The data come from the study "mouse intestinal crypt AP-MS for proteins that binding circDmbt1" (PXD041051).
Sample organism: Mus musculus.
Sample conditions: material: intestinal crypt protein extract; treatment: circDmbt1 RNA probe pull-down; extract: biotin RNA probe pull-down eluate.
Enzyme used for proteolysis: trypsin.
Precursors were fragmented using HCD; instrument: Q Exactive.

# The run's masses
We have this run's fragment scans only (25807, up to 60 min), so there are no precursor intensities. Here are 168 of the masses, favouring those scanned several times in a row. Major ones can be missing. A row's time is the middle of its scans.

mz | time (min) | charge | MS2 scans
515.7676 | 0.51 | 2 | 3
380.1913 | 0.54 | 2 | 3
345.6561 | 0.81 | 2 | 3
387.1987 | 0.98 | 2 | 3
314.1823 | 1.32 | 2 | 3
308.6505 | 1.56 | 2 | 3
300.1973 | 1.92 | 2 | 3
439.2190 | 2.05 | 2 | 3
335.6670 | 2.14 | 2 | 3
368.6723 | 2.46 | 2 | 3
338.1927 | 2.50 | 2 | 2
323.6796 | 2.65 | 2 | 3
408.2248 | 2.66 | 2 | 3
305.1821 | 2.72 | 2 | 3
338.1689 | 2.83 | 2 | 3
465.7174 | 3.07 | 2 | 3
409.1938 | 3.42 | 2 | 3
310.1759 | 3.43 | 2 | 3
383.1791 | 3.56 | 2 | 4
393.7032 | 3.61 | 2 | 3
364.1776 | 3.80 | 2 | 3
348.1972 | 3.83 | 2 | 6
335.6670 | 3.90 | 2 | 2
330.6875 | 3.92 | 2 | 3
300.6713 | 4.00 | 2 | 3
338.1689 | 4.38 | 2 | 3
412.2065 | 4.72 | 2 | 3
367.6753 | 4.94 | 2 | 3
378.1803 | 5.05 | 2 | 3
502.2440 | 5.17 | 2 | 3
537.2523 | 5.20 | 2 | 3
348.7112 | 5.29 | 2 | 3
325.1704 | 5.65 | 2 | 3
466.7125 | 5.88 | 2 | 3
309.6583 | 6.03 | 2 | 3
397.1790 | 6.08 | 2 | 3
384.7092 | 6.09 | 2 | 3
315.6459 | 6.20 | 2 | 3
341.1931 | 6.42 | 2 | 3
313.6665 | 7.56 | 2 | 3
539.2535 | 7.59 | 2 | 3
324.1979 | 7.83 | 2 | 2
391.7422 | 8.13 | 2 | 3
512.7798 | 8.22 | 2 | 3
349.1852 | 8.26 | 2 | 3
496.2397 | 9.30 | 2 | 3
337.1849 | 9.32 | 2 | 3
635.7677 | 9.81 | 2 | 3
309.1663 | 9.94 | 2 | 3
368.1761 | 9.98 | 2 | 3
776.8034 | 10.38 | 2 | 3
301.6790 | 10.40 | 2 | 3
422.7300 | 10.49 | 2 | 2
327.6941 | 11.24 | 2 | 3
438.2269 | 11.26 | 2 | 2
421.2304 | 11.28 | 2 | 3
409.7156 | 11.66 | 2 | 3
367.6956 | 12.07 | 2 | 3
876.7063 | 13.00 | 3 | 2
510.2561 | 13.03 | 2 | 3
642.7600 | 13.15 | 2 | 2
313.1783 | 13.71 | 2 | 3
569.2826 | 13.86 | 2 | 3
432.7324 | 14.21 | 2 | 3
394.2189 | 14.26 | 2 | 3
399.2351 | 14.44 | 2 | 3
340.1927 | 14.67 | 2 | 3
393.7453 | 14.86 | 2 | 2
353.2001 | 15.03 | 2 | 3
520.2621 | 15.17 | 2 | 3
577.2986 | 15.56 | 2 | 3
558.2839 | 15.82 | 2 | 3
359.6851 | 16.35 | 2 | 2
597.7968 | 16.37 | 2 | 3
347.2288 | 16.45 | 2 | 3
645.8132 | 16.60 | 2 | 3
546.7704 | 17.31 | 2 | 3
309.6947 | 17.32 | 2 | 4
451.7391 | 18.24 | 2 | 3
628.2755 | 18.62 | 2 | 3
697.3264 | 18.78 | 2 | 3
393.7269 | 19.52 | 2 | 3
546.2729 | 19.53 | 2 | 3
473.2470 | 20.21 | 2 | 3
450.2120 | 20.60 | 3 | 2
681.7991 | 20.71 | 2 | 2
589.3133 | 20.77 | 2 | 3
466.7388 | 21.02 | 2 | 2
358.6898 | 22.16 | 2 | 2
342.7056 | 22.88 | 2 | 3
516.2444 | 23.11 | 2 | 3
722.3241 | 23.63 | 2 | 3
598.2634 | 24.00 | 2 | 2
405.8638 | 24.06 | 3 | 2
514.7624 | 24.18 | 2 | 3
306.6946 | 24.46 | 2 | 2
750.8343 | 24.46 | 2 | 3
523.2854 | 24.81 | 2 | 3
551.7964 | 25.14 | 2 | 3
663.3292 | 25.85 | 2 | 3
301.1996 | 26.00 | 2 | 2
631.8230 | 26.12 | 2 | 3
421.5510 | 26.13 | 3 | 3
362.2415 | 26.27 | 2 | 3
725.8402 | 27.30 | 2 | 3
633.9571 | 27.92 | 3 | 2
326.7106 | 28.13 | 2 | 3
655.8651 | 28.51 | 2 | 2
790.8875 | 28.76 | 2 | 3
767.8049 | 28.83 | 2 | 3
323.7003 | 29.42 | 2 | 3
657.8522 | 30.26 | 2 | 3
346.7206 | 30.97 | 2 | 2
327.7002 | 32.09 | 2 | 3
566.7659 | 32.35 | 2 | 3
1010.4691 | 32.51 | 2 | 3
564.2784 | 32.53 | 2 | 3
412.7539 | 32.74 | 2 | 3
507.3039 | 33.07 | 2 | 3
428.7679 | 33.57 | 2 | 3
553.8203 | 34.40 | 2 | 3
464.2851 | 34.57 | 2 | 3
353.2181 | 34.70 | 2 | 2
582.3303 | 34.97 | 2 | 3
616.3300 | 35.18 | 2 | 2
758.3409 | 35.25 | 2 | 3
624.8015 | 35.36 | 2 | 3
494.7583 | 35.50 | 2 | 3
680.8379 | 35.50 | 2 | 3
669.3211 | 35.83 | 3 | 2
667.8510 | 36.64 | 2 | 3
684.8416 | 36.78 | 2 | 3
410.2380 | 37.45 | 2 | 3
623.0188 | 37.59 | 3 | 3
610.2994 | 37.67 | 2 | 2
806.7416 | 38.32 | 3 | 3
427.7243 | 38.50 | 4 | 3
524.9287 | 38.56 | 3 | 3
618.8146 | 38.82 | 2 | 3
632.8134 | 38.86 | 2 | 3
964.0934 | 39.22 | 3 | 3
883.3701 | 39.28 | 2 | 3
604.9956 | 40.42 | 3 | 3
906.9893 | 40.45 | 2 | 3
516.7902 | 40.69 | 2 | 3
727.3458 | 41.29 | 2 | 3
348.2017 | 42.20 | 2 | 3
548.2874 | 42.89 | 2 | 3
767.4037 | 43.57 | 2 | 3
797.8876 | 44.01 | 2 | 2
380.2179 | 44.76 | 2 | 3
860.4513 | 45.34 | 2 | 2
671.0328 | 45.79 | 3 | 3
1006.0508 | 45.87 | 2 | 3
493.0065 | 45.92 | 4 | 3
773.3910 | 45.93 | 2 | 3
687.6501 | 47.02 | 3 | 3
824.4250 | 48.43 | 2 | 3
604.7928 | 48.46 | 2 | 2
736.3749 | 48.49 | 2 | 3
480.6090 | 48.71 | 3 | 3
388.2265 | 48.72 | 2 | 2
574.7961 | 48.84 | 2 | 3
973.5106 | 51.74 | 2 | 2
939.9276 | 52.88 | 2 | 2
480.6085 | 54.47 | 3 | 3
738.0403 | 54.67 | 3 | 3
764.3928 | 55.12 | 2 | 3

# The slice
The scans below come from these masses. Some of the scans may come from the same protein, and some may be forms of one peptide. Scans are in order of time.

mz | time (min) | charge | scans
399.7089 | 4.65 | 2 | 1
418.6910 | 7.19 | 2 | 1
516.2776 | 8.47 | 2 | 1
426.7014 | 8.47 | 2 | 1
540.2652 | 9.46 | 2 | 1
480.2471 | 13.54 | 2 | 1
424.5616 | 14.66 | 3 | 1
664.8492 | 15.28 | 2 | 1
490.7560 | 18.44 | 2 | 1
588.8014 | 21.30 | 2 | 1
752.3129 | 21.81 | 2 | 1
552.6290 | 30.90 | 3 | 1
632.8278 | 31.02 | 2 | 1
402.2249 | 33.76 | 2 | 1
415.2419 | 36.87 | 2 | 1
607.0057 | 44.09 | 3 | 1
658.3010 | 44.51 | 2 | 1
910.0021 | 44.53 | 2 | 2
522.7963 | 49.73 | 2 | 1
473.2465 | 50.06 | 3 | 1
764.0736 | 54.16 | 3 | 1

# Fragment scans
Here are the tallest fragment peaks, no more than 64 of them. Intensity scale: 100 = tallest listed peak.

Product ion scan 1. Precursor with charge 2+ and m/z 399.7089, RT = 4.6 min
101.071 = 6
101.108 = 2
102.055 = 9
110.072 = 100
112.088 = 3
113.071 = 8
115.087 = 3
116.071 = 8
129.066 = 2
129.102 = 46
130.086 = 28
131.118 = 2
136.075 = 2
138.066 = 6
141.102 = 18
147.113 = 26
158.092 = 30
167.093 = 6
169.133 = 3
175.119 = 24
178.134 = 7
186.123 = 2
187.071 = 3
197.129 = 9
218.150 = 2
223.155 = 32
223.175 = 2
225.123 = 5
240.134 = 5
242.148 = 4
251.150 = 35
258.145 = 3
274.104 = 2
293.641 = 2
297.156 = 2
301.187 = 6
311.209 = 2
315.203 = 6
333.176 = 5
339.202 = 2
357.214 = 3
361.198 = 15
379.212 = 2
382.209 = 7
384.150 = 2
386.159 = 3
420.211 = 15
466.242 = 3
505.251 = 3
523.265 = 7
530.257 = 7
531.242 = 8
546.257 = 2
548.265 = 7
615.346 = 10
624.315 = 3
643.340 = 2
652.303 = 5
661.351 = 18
Peaks accounted for: immonium Q 101.071, immonium K 101.108, immonium E 102.055, immonium H 110.072, y1-18 129.102, y1-17 130.086, y1 147.113, GE internal 187.071, a2 223.155, LQ internal 242.148, b2 251.150, y2-18 258.145, SGE internal 274.104, y3 333.176, b3-18 361.198, b3 379.212, y4 420.211, b4 466.242, b5-18 505.251, b5 523.265, y5-18 530.257, y5-17 531.242, y5 548.265, y6-18 643.340, b6 652.303, y6 661.351
Interpretation: HLQSGEK (0.99)

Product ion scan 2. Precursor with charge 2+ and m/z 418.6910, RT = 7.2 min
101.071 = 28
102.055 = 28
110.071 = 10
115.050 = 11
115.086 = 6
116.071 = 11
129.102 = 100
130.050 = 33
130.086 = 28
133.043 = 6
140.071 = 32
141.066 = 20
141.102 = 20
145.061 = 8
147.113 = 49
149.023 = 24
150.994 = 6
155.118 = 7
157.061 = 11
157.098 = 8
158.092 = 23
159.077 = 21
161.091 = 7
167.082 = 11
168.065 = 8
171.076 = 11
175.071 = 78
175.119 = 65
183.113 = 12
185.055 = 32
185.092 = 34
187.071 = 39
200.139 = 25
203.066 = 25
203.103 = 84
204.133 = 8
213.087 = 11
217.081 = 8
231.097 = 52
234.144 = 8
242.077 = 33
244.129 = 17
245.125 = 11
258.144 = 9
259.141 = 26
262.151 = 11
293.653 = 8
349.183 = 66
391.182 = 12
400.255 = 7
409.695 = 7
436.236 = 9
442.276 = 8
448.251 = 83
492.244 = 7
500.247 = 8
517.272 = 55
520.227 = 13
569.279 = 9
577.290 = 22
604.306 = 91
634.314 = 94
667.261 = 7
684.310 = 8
Peaks accounted for: immonium E 102.055, y1-17 158.092, a2 175.071, y1 175.119, b2-18 185.055, b2 203.066, b3-18 242.077, y2-17 245.125, y2 262.151, y3 349.183, y4 448.251, y5 577.290, y6 634.314
Interpretation: DSGEVSSR (0.99)

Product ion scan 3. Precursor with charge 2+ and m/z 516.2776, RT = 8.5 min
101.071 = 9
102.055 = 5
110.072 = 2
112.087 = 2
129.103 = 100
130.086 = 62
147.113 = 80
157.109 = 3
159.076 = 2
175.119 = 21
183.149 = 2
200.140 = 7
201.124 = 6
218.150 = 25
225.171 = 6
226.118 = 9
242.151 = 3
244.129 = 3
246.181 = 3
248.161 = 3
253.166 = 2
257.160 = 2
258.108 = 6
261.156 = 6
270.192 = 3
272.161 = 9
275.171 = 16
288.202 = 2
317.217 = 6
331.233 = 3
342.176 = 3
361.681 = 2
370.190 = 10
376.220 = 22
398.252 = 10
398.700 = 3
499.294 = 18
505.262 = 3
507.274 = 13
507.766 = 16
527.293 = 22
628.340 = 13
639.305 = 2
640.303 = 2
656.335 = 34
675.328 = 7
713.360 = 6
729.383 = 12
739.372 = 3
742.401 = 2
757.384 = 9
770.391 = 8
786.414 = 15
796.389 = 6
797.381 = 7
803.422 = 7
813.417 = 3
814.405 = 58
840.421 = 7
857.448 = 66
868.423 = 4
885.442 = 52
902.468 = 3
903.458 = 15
Peaks accounted for: immonium Q 101.071, immonium E 102.055, immonium R-17 112.087, y1-18 129.103, y1-17 130.086, y1 147.113, TG internal 159.076, y2-18 200.140, y2-17 201.124, y2 218.150, LQ internal 242.151, y5-18^2+ 244.129, b2-17 253.166, y3-18 257.160, QE internal 258.108, b2 270.192, y3 275.171, b6-18^2+ 370.190, y4 376.220, b3 398.252, b7-18^2+ 398.700, y5 505.262, prec-18^2+ 507.274, prec-17^2+ 507.766, b4 527.293, a5 628.340, b5-17 639.305, b5 656.335, b6-18 739.372, b6 757.384, a7 786.414, b7-18 796.389, b7-17 797.381, b7 814.405, a8 857.448, b8-17 868.423, b8 885.442
Interpretation: RLQEETGAK (0.99)

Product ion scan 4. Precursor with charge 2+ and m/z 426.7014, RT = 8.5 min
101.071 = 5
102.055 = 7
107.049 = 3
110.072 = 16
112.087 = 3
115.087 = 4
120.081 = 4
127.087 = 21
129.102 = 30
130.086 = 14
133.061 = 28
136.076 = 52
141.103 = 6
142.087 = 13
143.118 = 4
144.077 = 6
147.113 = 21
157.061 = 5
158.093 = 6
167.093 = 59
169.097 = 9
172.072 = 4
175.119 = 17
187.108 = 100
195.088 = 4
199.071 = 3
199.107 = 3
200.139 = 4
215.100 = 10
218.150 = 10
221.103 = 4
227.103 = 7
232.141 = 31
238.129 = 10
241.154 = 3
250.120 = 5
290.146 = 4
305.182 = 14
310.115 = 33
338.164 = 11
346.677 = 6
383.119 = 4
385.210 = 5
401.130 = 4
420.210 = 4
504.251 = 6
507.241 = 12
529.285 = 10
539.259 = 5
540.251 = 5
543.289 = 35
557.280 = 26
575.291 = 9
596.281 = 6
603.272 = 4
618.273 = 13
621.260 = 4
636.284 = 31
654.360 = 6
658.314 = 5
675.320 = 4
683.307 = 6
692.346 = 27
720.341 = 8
Peaks accounted for: immonium H 110.072, immonium R-17 112.087, y1-17 158.093, a1 167.093, y1 175.119, y2 232.141, b2 310.115, y5 543.289, b5 621.260, y6 658.314
Interpretation: H[Carbamidomethyl]DPVDGR (0.60); else [Carbamidomethyl]-HDPVDGR (0.20)

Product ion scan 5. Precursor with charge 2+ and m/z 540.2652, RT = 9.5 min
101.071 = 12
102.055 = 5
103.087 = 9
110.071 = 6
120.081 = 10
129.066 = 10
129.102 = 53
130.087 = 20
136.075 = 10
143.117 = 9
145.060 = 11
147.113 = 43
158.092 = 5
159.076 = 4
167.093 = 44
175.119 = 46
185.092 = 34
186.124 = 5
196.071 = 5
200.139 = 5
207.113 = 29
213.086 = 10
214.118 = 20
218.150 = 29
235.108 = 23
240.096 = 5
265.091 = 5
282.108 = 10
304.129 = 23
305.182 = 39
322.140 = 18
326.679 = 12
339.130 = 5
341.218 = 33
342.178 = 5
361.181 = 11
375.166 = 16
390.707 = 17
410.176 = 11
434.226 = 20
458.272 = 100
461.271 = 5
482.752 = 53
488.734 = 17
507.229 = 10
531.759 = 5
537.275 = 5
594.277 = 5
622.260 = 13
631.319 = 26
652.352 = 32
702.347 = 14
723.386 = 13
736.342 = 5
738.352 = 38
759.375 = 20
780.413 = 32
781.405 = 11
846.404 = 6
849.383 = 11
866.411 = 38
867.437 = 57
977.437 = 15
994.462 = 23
Peaks accounted for: immonium H 110.071, y1-17 158.092, y1 175.119, a2 185.092, b2 213.086, b3-18 282.108, y5^2+ 326.679, b4-18 339.130, y7^2+ 390.707, SGAH[Carbamidomethyl] internal 410.176, y8^2+ 434.226, y4 458.272, y9^2+ 482.752, PSGAH[Carbamidomethyl] internal 507.229, prec-17^2+ 531.759, b6 622.260, y5 652.352, y6 723.386, y7 780.413, y8 867.437
Interpretation: DPSGAH[Carbamidomethyl]PSVR (0.90)

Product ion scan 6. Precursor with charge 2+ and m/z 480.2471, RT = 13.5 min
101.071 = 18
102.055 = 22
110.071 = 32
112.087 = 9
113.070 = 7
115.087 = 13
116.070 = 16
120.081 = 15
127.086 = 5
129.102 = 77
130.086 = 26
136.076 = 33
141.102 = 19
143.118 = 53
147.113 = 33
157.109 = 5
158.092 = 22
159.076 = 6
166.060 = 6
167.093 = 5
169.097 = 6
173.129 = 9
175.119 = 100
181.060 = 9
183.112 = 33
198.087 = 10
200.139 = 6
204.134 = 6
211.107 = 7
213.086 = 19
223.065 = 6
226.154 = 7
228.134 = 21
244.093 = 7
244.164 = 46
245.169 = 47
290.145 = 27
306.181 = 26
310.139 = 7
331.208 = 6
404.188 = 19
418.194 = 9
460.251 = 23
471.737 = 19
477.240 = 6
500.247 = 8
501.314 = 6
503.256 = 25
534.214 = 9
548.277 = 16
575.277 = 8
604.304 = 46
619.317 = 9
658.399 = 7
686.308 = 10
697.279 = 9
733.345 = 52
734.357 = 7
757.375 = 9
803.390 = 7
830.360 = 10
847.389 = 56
Peaks accounted for: immonium E 102.055, immonium R-17 112.087, y1-18 157.109, y1-17 158.092, y1 175.119, y3 331.208, y4 460.251, prec-17^2+ 471.737, b4 500.247, y5 575.277, b6 686.308, y7 803.390
Interpretation: RLDDEGVR (0.99)

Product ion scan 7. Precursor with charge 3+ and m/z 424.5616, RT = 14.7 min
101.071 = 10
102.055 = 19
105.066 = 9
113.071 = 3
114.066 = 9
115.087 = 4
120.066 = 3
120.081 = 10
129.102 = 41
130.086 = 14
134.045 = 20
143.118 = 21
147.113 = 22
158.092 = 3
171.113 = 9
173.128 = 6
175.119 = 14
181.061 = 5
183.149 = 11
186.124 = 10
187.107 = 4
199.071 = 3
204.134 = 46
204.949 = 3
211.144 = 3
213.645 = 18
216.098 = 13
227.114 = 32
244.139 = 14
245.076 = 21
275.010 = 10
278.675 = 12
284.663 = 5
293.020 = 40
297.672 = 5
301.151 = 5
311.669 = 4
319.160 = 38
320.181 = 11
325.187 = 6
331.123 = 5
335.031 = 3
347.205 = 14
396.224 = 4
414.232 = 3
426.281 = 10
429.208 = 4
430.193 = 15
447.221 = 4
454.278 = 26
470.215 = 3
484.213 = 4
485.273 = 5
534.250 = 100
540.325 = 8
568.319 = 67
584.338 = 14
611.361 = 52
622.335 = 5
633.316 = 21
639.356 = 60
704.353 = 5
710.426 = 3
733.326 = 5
Peaks accounted for: immonium Q 101.071, y1-18 129.102, y1-17 130.086, AV-28 internal 143.118, y1 147.113, AV internal 171.113, PL-28 internal 183.149, y2-18 186.124, y2-17 187.107, y2 204.134, PL internal 211.144, SQ internal 216.098, b2-17 227.114, b2 244.139, b5^2+ 284.663, y3-18 301.151, b6-17^2+ 311.669, y3 319.160, b6^2+ 320.181, PLN internal 325.187, SQD internal 331.123, PLNA internal 396.224, a4 426.281, y4-18 429.208, y4-17 430.193, y4 447.221, b4 454.278, y5 534.250, a5 540.325, b5 568.319, a6 611.361, b6-17 622.335, y6 633.316, b6 639.356, y7 704.353
Interpretation: SRPLNAVSQDGK (0.99)

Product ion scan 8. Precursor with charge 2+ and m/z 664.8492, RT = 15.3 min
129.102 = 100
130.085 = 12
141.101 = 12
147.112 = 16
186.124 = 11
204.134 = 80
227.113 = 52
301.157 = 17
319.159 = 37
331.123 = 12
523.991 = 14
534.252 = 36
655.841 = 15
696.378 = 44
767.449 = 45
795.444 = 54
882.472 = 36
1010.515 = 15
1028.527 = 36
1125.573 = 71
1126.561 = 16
Against scan 7, the neutral mass is about 57.02 Da heavier. The peaks in common include scan 7's y1, y2, y3 and y5. Moved by the same mass: that scan's b2 to 301.157, b6 to 696.378.
Peaks accounted for: y1-18 129.102, y1-17 130.085, y1 147.112, y2-18 186.124, y2 204.134, b2 301.157, y3 319.159, SQD internal 331.123, y5 534.252, prec-18^2+ 655.841, b6 696.378, a7 767.449, b7 795.444, b8 882.472, y10-18 1010.515, y10 1028.527, b10 1125.573
Interpretation: [Carbamidomethyl]-SRPLNAVSQDGK (0.75)

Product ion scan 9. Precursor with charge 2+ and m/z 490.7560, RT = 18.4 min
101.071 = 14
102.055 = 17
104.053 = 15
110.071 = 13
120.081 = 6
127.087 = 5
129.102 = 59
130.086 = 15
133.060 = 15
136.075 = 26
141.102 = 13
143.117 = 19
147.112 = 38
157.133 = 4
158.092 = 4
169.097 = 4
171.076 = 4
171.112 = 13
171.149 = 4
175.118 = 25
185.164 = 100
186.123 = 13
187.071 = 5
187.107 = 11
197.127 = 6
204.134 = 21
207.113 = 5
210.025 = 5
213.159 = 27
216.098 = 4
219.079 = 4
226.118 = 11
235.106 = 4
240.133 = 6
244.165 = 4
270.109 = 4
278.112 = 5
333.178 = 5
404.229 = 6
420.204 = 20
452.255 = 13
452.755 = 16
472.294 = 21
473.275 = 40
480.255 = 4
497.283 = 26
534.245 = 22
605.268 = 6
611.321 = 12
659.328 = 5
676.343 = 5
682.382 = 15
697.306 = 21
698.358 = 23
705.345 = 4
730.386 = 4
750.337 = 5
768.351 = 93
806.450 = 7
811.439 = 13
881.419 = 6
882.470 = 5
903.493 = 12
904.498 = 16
Peaks accounted for: immonium E 102.055, y1-18 129.102, y1-17 130.086, immonium Y 136.075, y1 147.112, a2 185.164, y2-18 186.123, EG internal 187.071, y2-17 187.107, y2 204.134, AY-28 internal 207.113, b2 213.159, AY internal 235.106, YN internal 278.112, y3 333.178, y4 420.204, y5 534.245, y6 697.306, y7-18 750.337, y7 768.351, y8 881.419
Interpretation: VIAYNSEGK (0.99)

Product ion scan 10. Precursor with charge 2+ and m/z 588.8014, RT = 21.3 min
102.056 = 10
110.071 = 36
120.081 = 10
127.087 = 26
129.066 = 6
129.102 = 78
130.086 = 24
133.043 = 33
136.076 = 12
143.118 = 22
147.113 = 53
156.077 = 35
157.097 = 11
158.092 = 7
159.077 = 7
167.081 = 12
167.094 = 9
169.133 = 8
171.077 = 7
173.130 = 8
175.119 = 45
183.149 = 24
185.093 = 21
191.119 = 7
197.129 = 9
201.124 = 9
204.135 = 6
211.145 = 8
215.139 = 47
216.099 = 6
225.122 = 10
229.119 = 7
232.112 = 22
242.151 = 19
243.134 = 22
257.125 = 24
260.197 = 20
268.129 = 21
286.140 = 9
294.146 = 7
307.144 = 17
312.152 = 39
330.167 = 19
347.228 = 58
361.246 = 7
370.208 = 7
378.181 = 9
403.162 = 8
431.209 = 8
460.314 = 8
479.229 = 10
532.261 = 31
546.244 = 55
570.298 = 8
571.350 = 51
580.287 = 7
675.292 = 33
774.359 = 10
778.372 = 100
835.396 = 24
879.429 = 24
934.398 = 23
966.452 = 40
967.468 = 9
Peaks accounted for: y1-18 129.102, y1-17 130.086, immonium C(cam) 133.043, y1 147.113, a2 183.149, b2 211.145, PST-18 internal 268.129, PST internal 286.140, y2 307.144, y3 378.181, y8-18^2+ 431.209, y4 479.229, y10^2+ 532.261, y5 580.287, y7 778.372, y8 879.429, y9 966.452
Interpretation: LPSTPTTTAC[Carbamidomethyl]K (0.99)

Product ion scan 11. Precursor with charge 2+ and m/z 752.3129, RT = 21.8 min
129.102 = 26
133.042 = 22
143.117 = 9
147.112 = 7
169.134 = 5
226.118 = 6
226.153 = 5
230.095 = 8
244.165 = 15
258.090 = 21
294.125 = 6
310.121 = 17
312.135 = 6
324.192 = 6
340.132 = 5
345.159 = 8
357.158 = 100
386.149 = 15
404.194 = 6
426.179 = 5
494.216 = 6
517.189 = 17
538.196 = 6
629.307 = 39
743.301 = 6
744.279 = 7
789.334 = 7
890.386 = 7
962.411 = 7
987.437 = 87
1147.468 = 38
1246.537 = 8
Peaks accounted for: y1-18 129.102, a1 133.042, y1 147.112, PQ internal 226.118, y2-18 226.153, a2 230.095, y2 244.165, b2 258.090, b3 357.158, C[Carbamidomethyl]PQ internal 386.149, y3 404.194, y8^2+ 494.216, b4 517.189, y5 629.307, prec-18^2+ 743.301, PTC[Carbamidomethyl]PQC[Carbamidomethyl] internal 744.279, y6 789.334, y7 890.386, y8 987.437, y9 1147.468, y10 1246.537
Interpretation: C[Carbamidomethyl]PVC[Carbamidomethyl]PTC[Carbamidomethyl]PQC[Carbamidomethyl]PK (0.99)

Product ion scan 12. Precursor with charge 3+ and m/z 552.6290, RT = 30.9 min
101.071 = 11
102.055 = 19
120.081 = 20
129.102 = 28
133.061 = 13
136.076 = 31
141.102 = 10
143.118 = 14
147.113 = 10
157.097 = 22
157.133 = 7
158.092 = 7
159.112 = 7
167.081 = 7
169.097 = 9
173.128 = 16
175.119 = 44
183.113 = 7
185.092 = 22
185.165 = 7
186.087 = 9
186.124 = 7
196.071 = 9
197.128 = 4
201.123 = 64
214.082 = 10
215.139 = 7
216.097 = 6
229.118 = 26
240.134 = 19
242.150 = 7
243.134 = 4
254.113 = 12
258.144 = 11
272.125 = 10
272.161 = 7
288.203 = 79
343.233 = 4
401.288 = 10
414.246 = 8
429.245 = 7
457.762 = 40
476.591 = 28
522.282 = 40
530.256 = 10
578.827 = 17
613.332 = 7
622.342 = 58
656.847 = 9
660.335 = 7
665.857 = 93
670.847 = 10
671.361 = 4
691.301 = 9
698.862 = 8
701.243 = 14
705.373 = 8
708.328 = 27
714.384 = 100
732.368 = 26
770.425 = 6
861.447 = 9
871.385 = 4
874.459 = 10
Peaks accounted for: none
Interpretation: no confident match

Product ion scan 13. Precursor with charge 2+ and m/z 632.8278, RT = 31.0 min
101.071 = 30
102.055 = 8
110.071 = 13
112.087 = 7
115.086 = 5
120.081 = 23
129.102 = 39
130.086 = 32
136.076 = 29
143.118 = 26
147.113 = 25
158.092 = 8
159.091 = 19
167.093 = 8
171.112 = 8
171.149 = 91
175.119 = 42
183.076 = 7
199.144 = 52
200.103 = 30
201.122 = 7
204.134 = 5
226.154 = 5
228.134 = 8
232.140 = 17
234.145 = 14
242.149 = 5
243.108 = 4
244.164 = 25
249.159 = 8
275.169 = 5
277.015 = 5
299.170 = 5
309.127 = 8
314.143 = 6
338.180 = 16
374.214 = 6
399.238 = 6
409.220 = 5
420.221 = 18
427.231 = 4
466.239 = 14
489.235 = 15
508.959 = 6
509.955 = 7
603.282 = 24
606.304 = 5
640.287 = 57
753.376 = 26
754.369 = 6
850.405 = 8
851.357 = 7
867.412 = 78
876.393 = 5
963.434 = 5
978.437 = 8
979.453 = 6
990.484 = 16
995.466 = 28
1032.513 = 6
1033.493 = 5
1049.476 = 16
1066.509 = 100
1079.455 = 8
Peaks accounted for: immonium Q 101.071, immonium R-17 112.087, immonium Y 136.076, VA-28 internal 143.118, y1-17 158.092, VA internal 171.112, a2 171.149, y1 175.119, b2 199.144, AQ internal 200.103, NI internal 228.134, QN internal 243.108, VAQ internal 299.170, AQN internal 314.143, y2 338.180, AQNI internal 427.231, y3 466.239, y4 640.287, y5 753.376, y6 867.412, y7-17 978.437, y7 995.466, y8-17 1049.476, y8 1066.509
Interpretation: VVAQNIC[Propionamide]QYR (0.90)

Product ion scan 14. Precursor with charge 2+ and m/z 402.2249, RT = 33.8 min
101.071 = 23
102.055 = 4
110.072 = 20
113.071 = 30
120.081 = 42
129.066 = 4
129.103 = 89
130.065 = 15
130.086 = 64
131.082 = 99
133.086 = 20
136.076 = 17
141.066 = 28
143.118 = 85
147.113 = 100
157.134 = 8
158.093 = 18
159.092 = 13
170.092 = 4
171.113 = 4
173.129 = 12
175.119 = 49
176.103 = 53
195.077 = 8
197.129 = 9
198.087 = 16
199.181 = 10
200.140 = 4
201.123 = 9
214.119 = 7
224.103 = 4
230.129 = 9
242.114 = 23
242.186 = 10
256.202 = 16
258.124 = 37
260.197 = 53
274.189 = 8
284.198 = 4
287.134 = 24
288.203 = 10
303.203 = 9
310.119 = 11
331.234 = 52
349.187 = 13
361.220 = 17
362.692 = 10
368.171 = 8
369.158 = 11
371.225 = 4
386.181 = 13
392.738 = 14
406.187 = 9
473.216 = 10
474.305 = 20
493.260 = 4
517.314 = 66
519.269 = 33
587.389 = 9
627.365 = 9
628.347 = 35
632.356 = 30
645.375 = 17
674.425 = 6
Peaks accounted for: immonium Q 101.071, y1-18 129.103, y1-17 130.086, a2 131.082, b2-18 141.066, y1 147.113, immonium W 159.092, y2-18 242.186, y2 260.197, b3 287.134, y3 331.234, AQW internal 386.181, b4 473.216, y4 517.314, y5-17 628.347, y5 645.375
Interpretation: SAQWAIK (0.99)

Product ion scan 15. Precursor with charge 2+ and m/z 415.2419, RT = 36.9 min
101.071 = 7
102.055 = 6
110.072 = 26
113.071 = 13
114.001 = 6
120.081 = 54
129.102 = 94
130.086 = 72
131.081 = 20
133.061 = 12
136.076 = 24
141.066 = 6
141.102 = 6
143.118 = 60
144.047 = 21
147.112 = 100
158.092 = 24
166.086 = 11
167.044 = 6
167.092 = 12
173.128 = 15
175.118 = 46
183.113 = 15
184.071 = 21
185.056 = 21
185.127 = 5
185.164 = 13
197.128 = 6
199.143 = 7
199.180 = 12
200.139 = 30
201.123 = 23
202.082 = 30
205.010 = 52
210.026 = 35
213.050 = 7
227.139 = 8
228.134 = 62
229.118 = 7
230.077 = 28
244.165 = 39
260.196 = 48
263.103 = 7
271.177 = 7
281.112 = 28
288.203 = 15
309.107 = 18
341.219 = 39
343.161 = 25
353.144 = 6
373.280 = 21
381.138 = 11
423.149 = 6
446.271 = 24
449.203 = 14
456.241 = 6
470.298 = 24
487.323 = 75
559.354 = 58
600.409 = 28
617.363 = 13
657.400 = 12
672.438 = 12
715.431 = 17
Peaks accounted for: y1-18 129.102, y1-17 130.086, y1 147.112, a2 202.082, b2-17 213.050, b2 230.077, y4^2+ 244.165, y2 260.196, INL internal 341.219, b3 343.161, y3 373.280, DINL internal 456.241, y4-17 470.298, y4 487.323, y5 600.409, y6 715.431
Interpretation: NDINLLK (0.99)

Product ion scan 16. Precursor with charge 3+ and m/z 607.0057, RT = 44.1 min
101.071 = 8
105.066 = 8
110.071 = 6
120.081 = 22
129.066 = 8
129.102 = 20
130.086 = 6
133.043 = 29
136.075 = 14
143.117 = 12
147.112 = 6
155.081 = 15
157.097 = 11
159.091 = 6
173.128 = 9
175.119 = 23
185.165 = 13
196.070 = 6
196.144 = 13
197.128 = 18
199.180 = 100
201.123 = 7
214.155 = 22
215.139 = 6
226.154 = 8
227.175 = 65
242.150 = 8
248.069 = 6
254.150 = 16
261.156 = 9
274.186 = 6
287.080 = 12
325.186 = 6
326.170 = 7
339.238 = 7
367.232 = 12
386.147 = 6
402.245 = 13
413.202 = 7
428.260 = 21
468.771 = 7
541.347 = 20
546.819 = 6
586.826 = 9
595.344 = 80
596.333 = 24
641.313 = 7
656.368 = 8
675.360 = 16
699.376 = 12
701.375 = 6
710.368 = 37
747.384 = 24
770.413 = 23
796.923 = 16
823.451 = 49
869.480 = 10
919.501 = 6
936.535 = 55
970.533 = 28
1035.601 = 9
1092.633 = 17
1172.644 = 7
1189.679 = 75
Peaks accounted for: immonium Q 101.071, immonium H 110.071, VG-28 internal 129.102, immonium C(cam) 133.043, PG internal 155.081, VG internal 157.097, y1 175.119, a2 199.180, b2 227.175, SC[Carbamidomethyl] internal 248.069, PGV internal 254.150, y2 274.186, PGVI internal 367.232, y3 402.245, y7^2+ 468.771, y9^2+ 546.819, y10-17^2+ 586.826, y10^2+ 595.344, y4 596.333, y11^2+ 675.360, y5 710.368, y13^2+ 747.384, y14^2+ 796.923, y6 823.451, y7-17 919.501, y7 936.535, y8 1035.601, y9 1092.633, y10-17 1172.644, y10 1189.679
Interpretation: LLVGSC[Carbamidomethyl]PGVIINH[Carbamidomethyl]QVR (0.90)

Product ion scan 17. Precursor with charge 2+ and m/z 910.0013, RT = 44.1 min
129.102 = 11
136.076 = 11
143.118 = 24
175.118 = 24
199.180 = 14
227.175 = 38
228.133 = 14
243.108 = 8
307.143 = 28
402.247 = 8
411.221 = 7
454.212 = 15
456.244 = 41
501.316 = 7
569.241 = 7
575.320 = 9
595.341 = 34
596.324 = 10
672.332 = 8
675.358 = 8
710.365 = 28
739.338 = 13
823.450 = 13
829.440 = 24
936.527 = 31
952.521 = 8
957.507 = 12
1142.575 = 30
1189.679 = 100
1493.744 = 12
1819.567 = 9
The same neutral mass as scan 16, in a different charge state and at about the same time. Shared peaks include that scan's y3, y4, y5, y6, y7, y10, y10^2+ and y11^2+.
Peaks accounted for: y1 175.118, a2 199.180, b2 227.175, IN internal 228.133, y3 402.247, y10^2+ 595.341, y4 596.324, y11^2+ 675.358, y5 710.365, y6 823.450, y7 936.527, y10 1189.679, y13 1493.744
Interpretation: LLVGSC[Carbamidomethyl]PGVIINH[Carbamidomethyl]QVR (0.90)

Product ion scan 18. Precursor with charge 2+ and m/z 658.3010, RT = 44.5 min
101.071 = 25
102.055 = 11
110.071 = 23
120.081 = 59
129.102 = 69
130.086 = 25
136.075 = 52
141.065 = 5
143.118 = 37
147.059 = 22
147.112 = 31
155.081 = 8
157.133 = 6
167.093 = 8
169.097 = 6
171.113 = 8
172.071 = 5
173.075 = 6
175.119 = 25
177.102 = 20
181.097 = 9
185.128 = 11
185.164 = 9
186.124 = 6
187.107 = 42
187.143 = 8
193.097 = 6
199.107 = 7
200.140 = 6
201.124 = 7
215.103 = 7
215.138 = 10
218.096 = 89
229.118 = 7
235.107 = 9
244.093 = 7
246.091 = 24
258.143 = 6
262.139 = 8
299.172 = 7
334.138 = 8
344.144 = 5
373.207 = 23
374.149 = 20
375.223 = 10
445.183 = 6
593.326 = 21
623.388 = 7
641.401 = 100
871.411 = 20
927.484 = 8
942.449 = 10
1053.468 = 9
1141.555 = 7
Peaks accounted for: none
Interpretation: unidentified

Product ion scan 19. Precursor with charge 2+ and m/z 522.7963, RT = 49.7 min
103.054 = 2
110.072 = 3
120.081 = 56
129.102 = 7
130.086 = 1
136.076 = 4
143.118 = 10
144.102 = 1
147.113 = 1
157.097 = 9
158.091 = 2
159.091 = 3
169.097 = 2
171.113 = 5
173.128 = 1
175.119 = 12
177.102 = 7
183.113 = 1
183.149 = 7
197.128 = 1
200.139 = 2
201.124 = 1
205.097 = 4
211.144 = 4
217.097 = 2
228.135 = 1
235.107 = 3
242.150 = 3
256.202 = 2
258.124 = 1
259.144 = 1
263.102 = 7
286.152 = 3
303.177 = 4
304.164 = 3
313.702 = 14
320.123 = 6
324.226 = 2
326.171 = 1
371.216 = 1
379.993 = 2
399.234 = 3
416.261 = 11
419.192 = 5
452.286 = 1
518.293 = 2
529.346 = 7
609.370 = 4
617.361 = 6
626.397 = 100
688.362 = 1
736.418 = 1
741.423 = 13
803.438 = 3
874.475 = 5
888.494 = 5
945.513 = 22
Peaks accounted for: immonium F 120.081, a2 129.102, b2 157.097, y1-17 158.091, y1 175.119, GF-28 internal 177.102, PI-28 internal 183.149, GF internal 205.097, PI internal 211.144, FD-28 internal 235.107, LQ internal 242.150, FD internal 263.102, b3-18 286.152, y2 303.177, b3 304.164, y5^2+ 313.702, GFD internal 320.123, PIL internal 324.226, DPI internal 326.171, y6^2+ 371.216, y3-17 399.234, y3 416.261, b4 419.192, PILQ internal 452.286, y4 529.346, y5-17 609.370, y5 626.397, y6 741.423, y7 888.494, y8 945.513
Interpretation: VGFDPILQR (0.99)

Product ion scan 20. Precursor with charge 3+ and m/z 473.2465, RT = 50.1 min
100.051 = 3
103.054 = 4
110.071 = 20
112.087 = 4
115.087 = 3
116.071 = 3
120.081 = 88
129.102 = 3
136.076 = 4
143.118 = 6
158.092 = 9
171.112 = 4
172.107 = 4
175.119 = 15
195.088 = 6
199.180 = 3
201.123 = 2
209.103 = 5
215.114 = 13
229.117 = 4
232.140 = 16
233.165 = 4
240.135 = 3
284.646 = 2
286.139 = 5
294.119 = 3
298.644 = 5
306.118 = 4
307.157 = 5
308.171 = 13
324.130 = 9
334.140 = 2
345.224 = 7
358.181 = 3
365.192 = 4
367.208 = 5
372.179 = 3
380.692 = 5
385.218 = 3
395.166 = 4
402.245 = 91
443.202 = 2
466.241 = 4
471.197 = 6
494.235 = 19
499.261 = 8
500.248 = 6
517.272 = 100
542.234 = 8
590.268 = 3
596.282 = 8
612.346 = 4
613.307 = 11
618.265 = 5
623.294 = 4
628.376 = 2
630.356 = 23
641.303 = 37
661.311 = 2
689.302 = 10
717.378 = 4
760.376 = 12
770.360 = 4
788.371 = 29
Peaks accounted for: immonium H 110.071, immonium R-17 112.087, immonium F 120.081, a2 143.118, y1-17 158.092, b2 171.112, y1 175.119, HG internal 195.088, ID-28 internal 201.123, AH internal 209.103, y2-17 215.114, ID internal 229.117, y2 232.140, IDG internal 286.139, HGE-18 internal 306.118, b3 308.171, HGE internal 324.130, GEF internal 334.140, y3 345.224, b4 365.192, y4-17 385.218, AHGE internal 395.166, y4 402.245, a5 466.241, HGEF internal 471.197, b5 494.235, y5-18 499.261, y5-17 500.248, y5 517.272, y6-18 612.346, b12-18^2+ 613.307, b6-18 623.294, y6 630.356, b6 641.303, a7 760.376, b7-18 770.360, b7 788.371
Interpretation: VAHGEFFIDGLGR (0.99)

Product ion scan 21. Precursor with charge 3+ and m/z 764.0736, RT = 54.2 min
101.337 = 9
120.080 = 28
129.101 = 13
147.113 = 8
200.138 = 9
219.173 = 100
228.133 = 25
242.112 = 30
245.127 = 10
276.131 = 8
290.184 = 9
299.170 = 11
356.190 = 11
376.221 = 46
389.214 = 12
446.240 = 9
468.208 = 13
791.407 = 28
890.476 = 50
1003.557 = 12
Peaks accounted for: none
Interpretation: no reliable match

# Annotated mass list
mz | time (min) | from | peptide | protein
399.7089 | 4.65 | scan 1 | HLQSGEK | Ccar2
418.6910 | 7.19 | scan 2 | DSGEVSSR | Micu1
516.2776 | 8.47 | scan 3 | RLQEETGAK | Khdrbs1 (or a close relative)
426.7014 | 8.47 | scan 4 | H[Carbamidomethyl]DPVDGR (uncertain) | Micu1, if the peptide is right
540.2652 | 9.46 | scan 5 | DPSGAH[Carbamidomethyl]PSVR | Khdrbs1
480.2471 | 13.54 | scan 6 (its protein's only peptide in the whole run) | RLDDEGVR | Upf3b (rests on one peptide)
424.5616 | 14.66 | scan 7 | SRPLNAVSQDGK | Ybx3
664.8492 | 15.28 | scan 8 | [Carbamidomethyl]-SRPLNAVSQDGK (uncertain) | Ybx3, if the peptide is right
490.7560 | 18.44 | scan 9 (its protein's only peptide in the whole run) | VIAYNSEGK | Fndc3a (rests on one peptide)
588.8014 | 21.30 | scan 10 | LPSTPTTTAC[Carbamidomethyl]K | Larp4b
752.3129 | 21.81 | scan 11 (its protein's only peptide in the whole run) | C[Carbamidomethyl]PVC[Carbamidomethyl]PTC[Carbamidomethyl]PQC[Carbamidomethyl]PK | Defa29 (rests on one peptide)
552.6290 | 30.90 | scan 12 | unassigned | -
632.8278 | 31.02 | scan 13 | VVAQNIC[Propionamide]QYR | Ccar2
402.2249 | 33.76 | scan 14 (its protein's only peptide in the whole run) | SAQWAIK | Prss56 (rests on one peptide)
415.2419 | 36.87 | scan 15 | NDINLLK | Glg1
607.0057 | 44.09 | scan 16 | LLVGSC[Carbamidomethyl]PGVIINH[Carbamidomethyl]QVR | B4galnt2
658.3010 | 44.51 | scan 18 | unassigned | -
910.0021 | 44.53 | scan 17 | LLVGSC[Carbamidomethyl]PGVIINH[Carbamidomethyl]QVR | B4galnt2
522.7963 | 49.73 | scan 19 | VGFDPILQR | B4galnt2
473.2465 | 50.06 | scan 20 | VAHGEFFIDGLGR | B4galnt2
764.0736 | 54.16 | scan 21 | unassigned | -

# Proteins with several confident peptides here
- Scans 1 and 13: 2 peptides of Cell cycle and apoptosis regulator protein 2 (Ccar2, Q8VDP4). These scans cover residues 48-54 and 747-756 of its 922 residues.
- Scans 3 and 5: 2 peptides of KH domain-containing, RNA-binding, signal transduction-associated protein 1 (Khdrbs1, Q60749). These scans cover residues 22-31 and 186-194 of its 443 residues. 1 of the peptides could also come from a close relative.
- Scans 16, 17, 19 and 20: 3 peptides of Beta-1,4 N-acetylgalactosaminyltransferase 2 (B4galnt2, Q09199). These scans cover residues 430-467 of its 510 residues.